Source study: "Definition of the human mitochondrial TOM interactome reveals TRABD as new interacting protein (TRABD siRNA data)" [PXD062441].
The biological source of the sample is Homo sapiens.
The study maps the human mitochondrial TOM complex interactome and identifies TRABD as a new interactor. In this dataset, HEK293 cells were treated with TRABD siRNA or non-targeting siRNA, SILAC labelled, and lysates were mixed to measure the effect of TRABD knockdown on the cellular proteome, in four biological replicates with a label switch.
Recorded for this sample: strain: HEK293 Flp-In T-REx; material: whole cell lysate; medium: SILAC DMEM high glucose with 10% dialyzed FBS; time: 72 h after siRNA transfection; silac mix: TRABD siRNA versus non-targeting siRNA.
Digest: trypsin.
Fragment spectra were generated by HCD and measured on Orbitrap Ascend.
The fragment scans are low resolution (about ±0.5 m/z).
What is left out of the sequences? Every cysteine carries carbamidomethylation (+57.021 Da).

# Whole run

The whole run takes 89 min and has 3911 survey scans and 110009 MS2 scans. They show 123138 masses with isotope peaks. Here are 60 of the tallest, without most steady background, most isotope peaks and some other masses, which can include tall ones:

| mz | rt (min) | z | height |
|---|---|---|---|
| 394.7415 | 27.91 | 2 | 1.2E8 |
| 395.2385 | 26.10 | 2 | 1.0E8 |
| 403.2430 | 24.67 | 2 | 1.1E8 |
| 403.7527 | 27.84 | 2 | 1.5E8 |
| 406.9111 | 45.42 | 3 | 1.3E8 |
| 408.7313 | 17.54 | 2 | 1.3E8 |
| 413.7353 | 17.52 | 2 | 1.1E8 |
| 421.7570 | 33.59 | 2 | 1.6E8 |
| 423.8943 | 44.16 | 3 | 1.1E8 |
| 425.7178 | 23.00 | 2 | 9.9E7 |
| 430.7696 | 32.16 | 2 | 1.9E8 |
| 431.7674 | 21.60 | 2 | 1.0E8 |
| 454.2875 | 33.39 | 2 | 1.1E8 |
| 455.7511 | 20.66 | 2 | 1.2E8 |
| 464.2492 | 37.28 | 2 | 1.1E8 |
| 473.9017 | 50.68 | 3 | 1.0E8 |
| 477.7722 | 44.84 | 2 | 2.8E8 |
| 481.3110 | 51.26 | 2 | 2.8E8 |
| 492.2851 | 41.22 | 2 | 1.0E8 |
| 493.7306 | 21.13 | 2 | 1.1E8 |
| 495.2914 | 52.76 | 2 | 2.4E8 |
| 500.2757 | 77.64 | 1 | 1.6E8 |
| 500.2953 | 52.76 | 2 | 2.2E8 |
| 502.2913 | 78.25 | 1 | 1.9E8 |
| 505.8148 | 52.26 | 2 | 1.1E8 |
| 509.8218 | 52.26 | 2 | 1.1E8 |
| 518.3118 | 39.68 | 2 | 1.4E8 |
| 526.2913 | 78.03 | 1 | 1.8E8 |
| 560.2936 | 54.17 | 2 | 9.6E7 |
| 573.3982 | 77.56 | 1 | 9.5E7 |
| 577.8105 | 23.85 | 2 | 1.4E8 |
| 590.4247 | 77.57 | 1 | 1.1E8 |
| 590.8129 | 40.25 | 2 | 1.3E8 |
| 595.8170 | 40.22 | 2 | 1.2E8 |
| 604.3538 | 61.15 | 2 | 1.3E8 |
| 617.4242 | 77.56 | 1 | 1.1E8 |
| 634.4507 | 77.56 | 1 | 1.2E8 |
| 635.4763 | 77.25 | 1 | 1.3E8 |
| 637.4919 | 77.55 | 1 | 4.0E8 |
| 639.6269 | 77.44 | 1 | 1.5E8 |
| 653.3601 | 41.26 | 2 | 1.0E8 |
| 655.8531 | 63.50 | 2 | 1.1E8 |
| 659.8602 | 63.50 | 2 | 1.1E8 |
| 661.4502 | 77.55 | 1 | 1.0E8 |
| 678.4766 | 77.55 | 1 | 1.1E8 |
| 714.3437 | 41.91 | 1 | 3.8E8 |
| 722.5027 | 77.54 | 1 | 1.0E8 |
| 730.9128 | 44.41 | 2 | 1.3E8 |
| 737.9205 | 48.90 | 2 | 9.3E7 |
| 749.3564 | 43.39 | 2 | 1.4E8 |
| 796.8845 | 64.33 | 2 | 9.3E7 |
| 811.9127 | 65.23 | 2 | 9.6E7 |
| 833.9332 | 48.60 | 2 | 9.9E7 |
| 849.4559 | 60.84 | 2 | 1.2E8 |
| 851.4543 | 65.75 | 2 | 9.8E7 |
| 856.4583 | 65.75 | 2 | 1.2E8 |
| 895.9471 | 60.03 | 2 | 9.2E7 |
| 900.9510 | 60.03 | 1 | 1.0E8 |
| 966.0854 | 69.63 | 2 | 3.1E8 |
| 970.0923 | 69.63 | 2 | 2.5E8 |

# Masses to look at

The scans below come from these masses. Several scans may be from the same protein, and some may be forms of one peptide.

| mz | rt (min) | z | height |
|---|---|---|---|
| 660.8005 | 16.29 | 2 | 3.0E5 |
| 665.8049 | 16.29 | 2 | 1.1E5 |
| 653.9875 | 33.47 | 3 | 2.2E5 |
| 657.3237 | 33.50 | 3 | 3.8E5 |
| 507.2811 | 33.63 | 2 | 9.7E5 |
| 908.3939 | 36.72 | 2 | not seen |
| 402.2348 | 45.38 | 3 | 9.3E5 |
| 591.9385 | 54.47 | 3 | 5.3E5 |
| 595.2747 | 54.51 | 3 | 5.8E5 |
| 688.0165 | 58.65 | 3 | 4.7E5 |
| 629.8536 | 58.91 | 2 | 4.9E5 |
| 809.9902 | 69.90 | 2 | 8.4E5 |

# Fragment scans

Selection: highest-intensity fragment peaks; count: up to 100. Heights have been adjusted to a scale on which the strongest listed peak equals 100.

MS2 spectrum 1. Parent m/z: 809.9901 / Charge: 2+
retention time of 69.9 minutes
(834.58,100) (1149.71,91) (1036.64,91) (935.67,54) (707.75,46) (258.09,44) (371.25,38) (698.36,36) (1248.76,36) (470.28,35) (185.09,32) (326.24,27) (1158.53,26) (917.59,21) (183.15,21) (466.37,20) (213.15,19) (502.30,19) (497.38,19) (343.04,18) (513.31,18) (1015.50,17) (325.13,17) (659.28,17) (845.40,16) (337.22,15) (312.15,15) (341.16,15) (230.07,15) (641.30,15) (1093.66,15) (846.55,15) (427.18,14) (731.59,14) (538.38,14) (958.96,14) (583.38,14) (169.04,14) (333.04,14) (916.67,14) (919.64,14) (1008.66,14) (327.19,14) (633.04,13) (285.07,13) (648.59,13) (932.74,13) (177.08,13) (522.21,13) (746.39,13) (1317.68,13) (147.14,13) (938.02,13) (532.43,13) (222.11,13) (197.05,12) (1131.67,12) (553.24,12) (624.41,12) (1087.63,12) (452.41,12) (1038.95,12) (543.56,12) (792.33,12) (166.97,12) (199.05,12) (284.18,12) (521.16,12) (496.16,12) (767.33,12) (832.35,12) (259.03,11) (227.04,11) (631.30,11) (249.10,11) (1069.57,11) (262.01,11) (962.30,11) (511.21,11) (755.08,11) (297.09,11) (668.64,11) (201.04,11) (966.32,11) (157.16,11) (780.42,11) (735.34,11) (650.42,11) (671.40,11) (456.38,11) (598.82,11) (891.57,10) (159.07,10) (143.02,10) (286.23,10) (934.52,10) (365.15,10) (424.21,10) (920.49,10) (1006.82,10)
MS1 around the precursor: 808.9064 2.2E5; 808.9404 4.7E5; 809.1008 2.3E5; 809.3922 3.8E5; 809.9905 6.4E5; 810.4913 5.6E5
Sequences that fit:
1) SGLLVLTTPLASLAPR[+10.0083]: firm, 99%
Interpreted peaks: 185.09 (y1) | 466.37 (y4) | 553.24 (y5) | 624.41 (y6) | 834.58 (y8) | 935.67 (y9) | 1036.64 (y10) | 1149.71 (y11) | 1248.76 (y12) | 258.09 (b3) | 371.25 (b4) | 470.28 (b5) | 583.38 (b6) | 917.59 (y9-H2O) | 1131.67 (y11-H2O)

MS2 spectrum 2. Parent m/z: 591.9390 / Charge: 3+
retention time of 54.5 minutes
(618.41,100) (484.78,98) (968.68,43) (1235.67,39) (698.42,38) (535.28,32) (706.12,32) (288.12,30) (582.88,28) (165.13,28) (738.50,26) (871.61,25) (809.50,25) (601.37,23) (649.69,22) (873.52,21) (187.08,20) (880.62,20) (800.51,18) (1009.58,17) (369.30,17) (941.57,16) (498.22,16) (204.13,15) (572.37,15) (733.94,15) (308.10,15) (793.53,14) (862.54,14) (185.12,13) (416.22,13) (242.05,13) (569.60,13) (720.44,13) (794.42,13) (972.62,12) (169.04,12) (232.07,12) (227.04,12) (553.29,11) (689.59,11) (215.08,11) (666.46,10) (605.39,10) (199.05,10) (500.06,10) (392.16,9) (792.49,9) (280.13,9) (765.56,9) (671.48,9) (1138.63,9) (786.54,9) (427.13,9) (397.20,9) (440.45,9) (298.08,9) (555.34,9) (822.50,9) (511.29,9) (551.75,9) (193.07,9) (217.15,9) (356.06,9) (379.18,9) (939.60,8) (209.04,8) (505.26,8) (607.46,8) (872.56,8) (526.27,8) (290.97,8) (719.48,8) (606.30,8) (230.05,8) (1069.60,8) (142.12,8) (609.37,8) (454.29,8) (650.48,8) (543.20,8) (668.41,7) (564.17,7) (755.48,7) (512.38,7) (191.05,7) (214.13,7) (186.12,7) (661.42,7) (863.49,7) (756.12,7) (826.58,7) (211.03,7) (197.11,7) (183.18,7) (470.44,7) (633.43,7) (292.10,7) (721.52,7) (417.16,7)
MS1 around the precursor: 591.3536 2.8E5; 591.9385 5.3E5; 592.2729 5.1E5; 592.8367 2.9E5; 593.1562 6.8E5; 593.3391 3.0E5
Sequences that fit:
1) FCACPEEAAHALELR: firm, 99%
Interpreted peaks: 288.12 (y2) | 601.37 (y5) | 738.50 (y6) | 809.50 (y7) | 880.62 (y8) | 1009.58 (y9) | 505.26 (y9(2+)) | 1138.63 (y10) | 1235.67 (y11) | 618.41 (y11(2+)) | 698.42 (y12(2+)) | 733.94 (y13(2+)) | 308.10 (b2) | 379.18 (b3) | 800.51 (b14(2+)) | 720.44 (y6-H2O) | 609.37 (y11-H2O(2+)) | 280.13 (a2)

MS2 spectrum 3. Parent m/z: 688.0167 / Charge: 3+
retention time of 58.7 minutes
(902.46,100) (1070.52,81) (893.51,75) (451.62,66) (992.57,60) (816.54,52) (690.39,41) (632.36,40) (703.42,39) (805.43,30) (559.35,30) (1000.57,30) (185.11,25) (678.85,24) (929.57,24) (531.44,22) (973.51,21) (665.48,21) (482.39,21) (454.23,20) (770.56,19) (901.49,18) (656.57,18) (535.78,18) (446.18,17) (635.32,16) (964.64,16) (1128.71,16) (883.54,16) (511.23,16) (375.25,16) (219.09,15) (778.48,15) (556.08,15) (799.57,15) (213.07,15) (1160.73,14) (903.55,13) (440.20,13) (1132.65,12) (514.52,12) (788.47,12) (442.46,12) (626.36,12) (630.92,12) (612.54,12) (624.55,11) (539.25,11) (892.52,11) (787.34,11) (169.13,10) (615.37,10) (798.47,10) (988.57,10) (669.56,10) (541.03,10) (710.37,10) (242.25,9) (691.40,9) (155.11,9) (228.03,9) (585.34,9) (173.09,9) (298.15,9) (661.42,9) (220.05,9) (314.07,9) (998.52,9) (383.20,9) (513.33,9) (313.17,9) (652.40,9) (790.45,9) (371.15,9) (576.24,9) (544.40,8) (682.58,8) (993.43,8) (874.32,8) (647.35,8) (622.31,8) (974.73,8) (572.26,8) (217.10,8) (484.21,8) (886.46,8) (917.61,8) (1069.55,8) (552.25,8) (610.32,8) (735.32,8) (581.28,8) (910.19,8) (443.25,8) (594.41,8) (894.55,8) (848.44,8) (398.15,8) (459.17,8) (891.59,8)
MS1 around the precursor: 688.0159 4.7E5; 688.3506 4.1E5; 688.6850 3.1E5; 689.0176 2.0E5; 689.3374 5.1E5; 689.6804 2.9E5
Sequences that fit:
1) K[+8.0142]GFIGPGIDVPAPDMSTGER[+10.0083]: firm, 99%
Interpreted peaks: 185.11 (y1) | 559.35 (y5) | 690.39 (y6) | 805.43 (y7) | 902.46 (y8) | 451.62 (y8(2+)) | 973.51 (y9) | 1070.52 (y10) | 535.78 (y10(2+)) | 585.34 (y11(2+)) | 665.48 (b7) | 778.48 (b8) | 893.51 (b9) | 992.57 (b10) | 1160.73 (b12) | 691.40 (y6+i) | 894.55 (b9+i) | 903.55 (y8+i) | 993.43 (b10+i)

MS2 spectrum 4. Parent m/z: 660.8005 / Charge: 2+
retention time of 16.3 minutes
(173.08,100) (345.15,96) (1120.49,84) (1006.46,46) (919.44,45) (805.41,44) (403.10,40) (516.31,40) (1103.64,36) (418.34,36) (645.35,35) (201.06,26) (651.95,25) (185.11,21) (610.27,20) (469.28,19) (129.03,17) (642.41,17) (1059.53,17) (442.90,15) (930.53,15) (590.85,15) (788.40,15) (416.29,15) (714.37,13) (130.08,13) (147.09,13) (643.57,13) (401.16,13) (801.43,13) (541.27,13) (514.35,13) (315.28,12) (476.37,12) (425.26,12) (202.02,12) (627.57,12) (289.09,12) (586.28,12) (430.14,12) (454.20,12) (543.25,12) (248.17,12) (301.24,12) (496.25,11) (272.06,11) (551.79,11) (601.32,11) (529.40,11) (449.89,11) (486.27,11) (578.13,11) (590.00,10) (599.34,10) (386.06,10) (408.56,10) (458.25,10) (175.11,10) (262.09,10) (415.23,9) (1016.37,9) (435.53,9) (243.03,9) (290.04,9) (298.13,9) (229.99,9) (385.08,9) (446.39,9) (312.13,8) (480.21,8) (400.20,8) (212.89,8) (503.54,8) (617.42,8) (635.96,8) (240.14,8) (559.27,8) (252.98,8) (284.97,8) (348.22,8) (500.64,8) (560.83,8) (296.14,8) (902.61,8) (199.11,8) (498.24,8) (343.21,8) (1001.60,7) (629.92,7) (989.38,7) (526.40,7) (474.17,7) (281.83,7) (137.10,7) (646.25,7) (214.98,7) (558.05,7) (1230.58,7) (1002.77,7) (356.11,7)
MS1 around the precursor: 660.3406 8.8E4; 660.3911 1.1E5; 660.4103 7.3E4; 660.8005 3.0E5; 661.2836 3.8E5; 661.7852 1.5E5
Sequences that fit:
1) TVNSNCEINNR: firm, 99%
Interpreted peaks: 175.11 (y1) | 289.09 (y2) | 645.35 (y5) | 805.41 (y6) | 919.44 (y7) | 1006.46 (y8) | 1120.49 (y9) | 560.83 (y9(2+)) | 610.27 (y10(2+)) | 201.06 (b2) | 315.28 (b3) | 989.38 (y8-NH3) | 298.13 (b3-NH3) | 173.08 (a2) | 403.10 (y3 or y6(2+)) | 516.31 (y4 or b5) | 788.40 (y6-NH3 or b7-NH3) | 651.95 (precursor-H2O(2+)) | 646.25 (y5+i)

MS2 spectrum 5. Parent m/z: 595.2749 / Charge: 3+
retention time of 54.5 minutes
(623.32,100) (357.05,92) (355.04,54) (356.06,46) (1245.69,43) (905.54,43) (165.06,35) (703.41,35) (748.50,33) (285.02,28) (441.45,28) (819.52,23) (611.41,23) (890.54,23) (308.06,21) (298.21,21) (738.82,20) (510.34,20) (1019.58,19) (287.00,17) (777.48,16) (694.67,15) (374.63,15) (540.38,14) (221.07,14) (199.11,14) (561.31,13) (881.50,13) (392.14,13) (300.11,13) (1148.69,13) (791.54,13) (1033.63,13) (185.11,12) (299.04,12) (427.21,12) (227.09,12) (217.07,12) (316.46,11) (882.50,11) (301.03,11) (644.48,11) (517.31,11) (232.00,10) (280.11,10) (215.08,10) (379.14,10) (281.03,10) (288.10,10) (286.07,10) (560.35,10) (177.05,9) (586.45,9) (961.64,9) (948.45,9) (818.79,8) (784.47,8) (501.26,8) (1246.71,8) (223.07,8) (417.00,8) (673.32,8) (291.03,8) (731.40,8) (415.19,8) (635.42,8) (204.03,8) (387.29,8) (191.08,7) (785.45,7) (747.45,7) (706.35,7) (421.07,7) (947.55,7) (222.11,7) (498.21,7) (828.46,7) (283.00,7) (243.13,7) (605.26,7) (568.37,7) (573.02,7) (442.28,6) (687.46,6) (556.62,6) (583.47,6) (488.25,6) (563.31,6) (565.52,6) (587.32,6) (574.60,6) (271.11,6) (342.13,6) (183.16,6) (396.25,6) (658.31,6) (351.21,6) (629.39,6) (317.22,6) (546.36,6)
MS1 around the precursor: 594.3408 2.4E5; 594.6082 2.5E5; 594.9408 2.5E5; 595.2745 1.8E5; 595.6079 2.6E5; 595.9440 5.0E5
Relative to scan 2, the neutral mass is about 10.01 Da heavier. Shared peaks include scan 2's b2 and b3. Moved by the same mass: that scan's y2 to 298.21, y5 to 611.41, y6 to 748.50, y7 to 819.52, y8 to 890.54.
Sequences that fit:
1) FCACPEEAAHALELR[+10.0083]: firm, 99%
Interpreted peaks: 185.11 (y1) | 298.21 (y2) | 427.21 (y3) | 540.38 (y4) | 611.41 (y5) | 748.50 (y6) | 819.52 (y7) | 890.54 (y8) | 1019.58 (y9) | 510.34 (y9(2+)) | 1148.69 (y10) | 1245.69 (y11) | 703.41 (y12(2+)) | 738.82 (y13(2+)) | 818.79 (y14(2+)) | 308.06 (b2) | 379.14 (b3) | 731.40 (y6-NH3) | 791.54 (b14-H2O(2+)) | 280.11 (a2) | 351.21 (a3) | 1246.71 (y11+i)

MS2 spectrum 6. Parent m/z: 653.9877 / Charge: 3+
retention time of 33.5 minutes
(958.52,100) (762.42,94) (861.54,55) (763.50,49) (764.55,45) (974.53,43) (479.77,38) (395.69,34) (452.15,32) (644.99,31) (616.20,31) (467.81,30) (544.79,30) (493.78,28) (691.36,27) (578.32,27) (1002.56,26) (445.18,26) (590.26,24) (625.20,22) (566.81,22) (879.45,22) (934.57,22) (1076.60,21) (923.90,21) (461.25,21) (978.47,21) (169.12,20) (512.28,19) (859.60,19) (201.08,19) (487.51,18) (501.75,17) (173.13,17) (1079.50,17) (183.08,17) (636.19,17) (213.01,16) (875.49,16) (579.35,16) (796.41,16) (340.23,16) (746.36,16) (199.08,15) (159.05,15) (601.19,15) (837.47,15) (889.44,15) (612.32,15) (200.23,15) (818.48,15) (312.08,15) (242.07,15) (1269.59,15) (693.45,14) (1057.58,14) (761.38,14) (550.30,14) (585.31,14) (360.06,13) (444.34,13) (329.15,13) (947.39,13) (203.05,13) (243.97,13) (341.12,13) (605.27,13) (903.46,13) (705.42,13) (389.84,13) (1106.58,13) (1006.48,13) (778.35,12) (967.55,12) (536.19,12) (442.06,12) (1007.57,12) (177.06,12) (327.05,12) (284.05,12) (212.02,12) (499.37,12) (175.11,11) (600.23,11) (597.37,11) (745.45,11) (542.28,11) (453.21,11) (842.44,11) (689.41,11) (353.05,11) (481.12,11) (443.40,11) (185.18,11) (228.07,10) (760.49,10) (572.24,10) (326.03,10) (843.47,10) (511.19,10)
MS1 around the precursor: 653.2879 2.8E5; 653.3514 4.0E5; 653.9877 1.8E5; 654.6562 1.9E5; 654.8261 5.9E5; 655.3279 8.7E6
Sequences that fit:
1) LPNQTHPDVPVGDESQAR: firm, 99%
Interpreted peaks: 175.11 (y1) | 461.25 (y4) | 590.26 (y5) | 705.42 (y6) | 762.42 (y7) | 861.54 (y8) | 958.52 (y9) | 479.77 (y9(2+)) | 1057.58 (y10) | 1269.59 (y12) | 818.48 (y15(2+)) | 923.90 (y17(2+)) | 691.36 (b6) | 903.46 (b8) | 452.15 (b8(2+)) | 1002.56 (b9) | 501.75 (b9(2+)) | 550.30 (b10(2+)) | 760.49 (a7) | 875.49 (y16(2+) or a8) | 763.50 (y7+i)

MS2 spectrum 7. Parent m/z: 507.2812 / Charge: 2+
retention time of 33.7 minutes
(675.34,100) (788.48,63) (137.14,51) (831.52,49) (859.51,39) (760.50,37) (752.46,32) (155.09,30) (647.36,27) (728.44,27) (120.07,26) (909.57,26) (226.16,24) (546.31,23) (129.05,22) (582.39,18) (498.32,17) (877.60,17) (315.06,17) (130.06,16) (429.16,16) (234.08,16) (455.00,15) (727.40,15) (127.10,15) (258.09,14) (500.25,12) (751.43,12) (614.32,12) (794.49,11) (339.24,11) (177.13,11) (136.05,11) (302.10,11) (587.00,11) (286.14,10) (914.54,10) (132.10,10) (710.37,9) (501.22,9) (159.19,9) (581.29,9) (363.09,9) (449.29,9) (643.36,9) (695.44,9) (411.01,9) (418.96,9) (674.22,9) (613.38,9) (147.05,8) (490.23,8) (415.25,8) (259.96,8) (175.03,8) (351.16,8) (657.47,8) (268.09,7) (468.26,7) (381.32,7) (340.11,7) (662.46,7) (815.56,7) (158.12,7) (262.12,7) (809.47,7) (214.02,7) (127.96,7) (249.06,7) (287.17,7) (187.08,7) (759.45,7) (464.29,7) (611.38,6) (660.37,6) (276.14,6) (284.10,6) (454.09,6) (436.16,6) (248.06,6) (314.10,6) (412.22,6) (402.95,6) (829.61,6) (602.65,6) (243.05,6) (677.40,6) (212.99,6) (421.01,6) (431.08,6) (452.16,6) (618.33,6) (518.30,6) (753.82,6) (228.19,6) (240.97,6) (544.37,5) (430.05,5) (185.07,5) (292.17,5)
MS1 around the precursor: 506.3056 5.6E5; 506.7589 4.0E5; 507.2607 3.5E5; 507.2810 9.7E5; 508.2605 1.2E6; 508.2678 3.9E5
Sequences that fit:
1) R[+10.0083]FTMELAK[+8.0142]: firm, 99%
Interpreted peaks: 155.09 (y1) | 226.16 (y2) | 339.24 (y3) | 468.26 (y4) | 415.25 (b3) | 546.31 (b4) | 675.34 (b5) | 788.48 (b6) | 859.51 (b7) | 137.14 (y1-H2O) | 286.14 (a2) | 518.30 (a4) | 647.36 (a5) | 498.32 (precursor-H2O(2+)) | 120.07 (imm. F)

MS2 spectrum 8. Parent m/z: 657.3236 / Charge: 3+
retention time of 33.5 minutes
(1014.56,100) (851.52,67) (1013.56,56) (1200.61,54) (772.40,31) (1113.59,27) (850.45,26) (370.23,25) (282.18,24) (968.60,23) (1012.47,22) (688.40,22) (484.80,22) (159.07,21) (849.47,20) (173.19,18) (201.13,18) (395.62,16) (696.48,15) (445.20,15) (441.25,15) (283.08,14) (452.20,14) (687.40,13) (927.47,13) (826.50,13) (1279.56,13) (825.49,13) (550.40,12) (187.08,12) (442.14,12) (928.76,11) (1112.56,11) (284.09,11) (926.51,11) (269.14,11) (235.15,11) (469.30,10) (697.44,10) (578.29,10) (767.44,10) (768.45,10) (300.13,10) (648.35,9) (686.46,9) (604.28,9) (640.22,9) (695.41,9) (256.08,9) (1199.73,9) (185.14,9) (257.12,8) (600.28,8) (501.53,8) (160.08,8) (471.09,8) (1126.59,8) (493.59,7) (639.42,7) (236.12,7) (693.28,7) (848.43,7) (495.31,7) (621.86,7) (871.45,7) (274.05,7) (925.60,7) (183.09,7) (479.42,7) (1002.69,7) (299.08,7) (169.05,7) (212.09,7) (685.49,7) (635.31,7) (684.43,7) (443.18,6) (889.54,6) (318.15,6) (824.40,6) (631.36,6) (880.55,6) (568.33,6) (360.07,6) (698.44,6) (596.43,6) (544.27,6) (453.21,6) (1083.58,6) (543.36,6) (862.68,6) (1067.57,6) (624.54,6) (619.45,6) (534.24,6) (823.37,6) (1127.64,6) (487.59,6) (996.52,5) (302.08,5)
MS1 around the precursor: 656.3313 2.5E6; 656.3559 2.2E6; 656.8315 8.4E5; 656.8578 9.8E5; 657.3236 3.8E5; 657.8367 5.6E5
Relative to scan 6, this peptide measures about 10.01 Da heavier. The peaks in common include scan 6's b8(2+), b9 and b10(2+). Moved by the same mass: that scan's y1 to 185.14, y4 to 471.09, y5 to 600.28, y7 to 772.40, y8 to 871.45.
Sequences that fit:
1) LPNQTHPDVPVGDESQAR[+10.0083]: firm, 99%
Interpreted peaks: 185.14 (y1) | 256.08 (y2) | 471.09 (y4) | 600.28 (y5) | 772.40 (y7) | 871.45 (y8) | 968.60 (y9) | 484.80 (y9(2+)) | 1067.57 (y10) | 534.24 (y10(2+)) | 1279.56 (y12) | 640.22 (y12(2+)) | 823.37 (y15(2+)) | 880.55 (y16(2+)) | 452.20 (b8(2+)) | 1002.69 (b9) | 550.40 (b10(2+)) | 183.09 (a2)

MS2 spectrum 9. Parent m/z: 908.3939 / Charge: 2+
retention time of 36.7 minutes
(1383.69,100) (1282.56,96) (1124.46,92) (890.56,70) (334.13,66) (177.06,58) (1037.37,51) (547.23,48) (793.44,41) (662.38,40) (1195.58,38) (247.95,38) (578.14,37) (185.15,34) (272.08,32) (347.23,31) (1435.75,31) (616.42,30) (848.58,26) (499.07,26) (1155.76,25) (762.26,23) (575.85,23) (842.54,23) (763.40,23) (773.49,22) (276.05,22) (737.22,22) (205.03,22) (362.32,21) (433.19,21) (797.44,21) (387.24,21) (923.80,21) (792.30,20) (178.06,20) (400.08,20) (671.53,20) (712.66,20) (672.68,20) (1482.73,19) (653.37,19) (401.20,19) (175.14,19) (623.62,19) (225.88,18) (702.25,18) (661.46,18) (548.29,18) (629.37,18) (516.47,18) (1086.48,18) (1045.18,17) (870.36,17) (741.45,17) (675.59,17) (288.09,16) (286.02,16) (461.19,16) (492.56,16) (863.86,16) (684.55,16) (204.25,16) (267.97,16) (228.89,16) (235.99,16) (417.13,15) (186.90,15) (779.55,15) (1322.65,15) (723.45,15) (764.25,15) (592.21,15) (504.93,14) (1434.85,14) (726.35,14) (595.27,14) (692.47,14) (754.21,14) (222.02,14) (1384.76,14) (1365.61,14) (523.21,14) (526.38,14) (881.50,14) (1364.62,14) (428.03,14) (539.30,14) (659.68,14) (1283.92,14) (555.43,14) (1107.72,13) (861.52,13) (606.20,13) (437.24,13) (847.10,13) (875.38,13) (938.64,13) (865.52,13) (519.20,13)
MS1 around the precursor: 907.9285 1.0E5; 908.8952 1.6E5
Sequences that fit:
1) FGEVTSASNCTDFQSR[+10.0083]: firm, 99%
Interpreted peaks: 185.15 (y1) | 272.08 (y2) | 400.08 (y3) | 547.23 (y4) | 662.38 (y5) | 1037.37 (y8) | 519.20 (y8(2+)) | 1124.46 (y9) | 1195.58 (y10) | 1282.56 (y11) | 1383.69 (y12) | 1482.73 (y13) | 205.03 (b2) | 334.13 (b3) | 433.19 (b4) | 779.55 (b8) | 1365.61 (y12-H2O) | 875.38 (b9-H2O) | 177.06 (a2) | 692.47 (b7 or y12(2+)) | 548.29 (y4+i) | 1384.76 (y12+i)

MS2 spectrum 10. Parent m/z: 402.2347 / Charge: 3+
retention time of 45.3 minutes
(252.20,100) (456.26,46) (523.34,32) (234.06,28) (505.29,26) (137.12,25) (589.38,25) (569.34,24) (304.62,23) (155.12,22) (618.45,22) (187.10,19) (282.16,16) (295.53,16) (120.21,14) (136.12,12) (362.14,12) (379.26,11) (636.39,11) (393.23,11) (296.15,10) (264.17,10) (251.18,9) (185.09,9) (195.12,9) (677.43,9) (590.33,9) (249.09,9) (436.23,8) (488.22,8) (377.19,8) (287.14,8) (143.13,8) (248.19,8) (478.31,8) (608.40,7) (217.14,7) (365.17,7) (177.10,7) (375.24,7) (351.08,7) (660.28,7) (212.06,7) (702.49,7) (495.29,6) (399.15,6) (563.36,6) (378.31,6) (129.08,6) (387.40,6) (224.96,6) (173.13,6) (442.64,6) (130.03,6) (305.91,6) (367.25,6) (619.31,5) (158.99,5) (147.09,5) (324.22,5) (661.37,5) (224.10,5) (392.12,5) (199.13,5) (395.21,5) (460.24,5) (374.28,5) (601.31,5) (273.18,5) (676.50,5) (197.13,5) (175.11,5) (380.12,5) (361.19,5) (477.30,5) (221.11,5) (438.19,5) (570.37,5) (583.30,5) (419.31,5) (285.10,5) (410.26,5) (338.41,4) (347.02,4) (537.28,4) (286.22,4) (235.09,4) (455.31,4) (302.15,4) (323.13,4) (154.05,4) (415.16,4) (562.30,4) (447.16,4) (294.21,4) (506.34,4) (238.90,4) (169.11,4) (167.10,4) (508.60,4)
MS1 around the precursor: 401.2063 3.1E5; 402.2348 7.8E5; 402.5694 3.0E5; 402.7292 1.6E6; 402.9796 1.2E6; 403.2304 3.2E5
Sequences that fit:
1) LQHGSILGFPK[+8.0142]: firm, 99%
Interpreted peaks: 155.12 (y1) | 252.20 (y2) | 456.26 (y4) | 569.34 (y5) | 379.26 (b3) | 436.23 (b4) | 523.34 (b5) | 636.39 (b6) | 137.12 (y1-H2O) | 505.29 (b5-H2O) | 120.21 (imm. F) | 506.34 (b5-H2O+i) | 570.37 (y5+i)

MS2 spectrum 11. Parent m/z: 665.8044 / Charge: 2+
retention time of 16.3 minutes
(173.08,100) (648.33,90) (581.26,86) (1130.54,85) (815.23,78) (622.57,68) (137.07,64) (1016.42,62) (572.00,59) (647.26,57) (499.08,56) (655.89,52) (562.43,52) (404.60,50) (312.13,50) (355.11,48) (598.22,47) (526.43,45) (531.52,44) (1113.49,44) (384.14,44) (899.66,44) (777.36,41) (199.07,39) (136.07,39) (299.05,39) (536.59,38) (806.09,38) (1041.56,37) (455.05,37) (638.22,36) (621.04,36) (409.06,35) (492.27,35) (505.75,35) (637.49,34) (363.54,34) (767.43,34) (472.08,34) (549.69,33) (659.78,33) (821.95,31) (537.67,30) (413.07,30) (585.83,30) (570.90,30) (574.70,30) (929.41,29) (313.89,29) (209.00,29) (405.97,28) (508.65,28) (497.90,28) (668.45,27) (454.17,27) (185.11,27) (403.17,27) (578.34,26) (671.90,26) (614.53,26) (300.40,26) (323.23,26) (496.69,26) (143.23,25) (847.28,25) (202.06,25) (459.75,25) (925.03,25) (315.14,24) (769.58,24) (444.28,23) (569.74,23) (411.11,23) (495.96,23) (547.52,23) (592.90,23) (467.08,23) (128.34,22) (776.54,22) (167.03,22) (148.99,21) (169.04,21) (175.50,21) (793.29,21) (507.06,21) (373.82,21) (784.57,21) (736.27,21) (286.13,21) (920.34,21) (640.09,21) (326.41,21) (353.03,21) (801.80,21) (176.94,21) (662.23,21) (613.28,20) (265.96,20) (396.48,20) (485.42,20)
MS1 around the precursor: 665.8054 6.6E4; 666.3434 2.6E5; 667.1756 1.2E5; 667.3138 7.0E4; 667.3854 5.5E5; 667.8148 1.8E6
Against scan 4, this peptide measures about 10.01 Da heavier. The peaks in common include scan 4's b3. Shifted by that mass: scan 4's y1 to 185.11, y2 to 299.05, y6 to 815.23, y7 to 929.41, y8 to 1016.42.
Sequences that fit:
1) TVNSNCEINNR[+10.0083]: firm, 99%
Interpreted peaks: 185.11 (y1) | 299.05 (y2) | 413.07 (y3) | 526.43 (y4) | 815.23 (y6) | 929.41 (y7) | 1016.42 (y8) | 1130.54 (y9) | 315.14 (b3) | 167.03 (y1-H2O) | 384.14 (b4-H2O) | 173.08 (a2)

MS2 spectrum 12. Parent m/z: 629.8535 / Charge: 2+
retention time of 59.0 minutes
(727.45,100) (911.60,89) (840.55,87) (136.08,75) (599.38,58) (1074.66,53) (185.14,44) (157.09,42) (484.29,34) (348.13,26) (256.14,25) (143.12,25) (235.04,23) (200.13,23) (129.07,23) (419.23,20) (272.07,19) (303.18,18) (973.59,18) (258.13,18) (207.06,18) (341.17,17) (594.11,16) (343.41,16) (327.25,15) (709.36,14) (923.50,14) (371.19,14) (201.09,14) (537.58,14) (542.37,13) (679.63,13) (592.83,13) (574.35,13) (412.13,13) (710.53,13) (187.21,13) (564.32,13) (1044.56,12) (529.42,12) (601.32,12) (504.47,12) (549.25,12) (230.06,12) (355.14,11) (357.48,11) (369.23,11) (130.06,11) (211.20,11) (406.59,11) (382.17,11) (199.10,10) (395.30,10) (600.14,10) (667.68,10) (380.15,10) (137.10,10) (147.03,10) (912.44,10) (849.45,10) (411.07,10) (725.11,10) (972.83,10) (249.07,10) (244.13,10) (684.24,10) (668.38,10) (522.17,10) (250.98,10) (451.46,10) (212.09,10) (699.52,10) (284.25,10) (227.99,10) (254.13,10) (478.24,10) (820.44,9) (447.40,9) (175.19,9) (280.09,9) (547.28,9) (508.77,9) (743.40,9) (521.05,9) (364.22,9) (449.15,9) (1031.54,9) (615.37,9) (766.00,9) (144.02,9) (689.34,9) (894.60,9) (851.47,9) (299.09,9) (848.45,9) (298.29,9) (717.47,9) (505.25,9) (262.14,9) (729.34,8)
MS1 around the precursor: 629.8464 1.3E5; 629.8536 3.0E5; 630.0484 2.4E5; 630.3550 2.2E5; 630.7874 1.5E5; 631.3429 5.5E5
Sequences that fit:
1) ALYALQDIVSR[+10.0083]: firm, 99%
Interpreted peaks: 371.19 (y3) | 484.29 (y4) | 599.38 (y5) | 727.45 (y6) | 840.55 (y7) | 911.60 (y8) | 1074.66 (y9) | 348.13 (b3) | 419.23 (b4) | 254.13 (y2-H2O) | 709.36 (y6-H2O) | 157.09 (a2) | 185.14 (y1 or b2) | 136.08 (imm. Y) | 912.44 (y8+i)

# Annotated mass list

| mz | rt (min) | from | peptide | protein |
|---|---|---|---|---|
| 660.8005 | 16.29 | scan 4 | TVNSNCEINNR | PCM1 |
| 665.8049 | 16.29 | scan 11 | TVNSNCEINNR[+10.0083] | PCM1 |
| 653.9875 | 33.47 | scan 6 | LPNQTHPDVPVGDESQAR | SARS2 |
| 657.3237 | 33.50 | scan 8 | LPNQTHPDVPVGDESQAR[+10.0083] | SARS2 |
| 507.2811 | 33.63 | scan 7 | R[+10.0083]FTMELAK[+8.0142] | GLUD1 (or a close relative) |
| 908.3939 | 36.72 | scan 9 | FGEVTSASNCTDFQSR[+10.0083] | SARS2 |
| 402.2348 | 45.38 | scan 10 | LQHGSILGFPK[+8.0142] | GLUD1 (or a close relative) |
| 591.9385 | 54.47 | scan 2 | FCACPEEAAHALELR | SARS2 |
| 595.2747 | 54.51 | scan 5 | FCACPEEAAHALELR[+10.0083] | SARS2 |
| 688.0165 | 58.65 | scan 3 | K[+8.0142]GFIGPGIDVPAPDMSTGER[+10.0083] | GLUD1 |
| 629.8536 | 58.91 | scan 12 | ALYALQDIVSR[+10.0083] | PCM1 |
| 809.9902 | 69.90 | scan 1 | SGLLVLTTPLASLAPR[+10.0083] | COASY |

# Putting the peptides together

- Scans 2, 5, 6, 8 and 9: 3 peptides of Serine--tRNA ligase, mitochondrial (SARS2, Q9NP81). These scans cover residues 63-77, 170-187 and 416-431 of its 518 residues.
- Scans 3, 7 and 10: 3 peptides of Glutamate dehydrogenase 1, mitochondrial (GLUD1, P00367). These scans cover residues 204-231 and 353-363 of its 558 residues. 2 of the peptides could also come from a close relative.
- Scans 4, 11 and 12: 2 peptides of Pericentriolar material 1 protein (PCM1, Q15154). These scans cover residues 577-587 and 1422-1432 of its 2024 residues.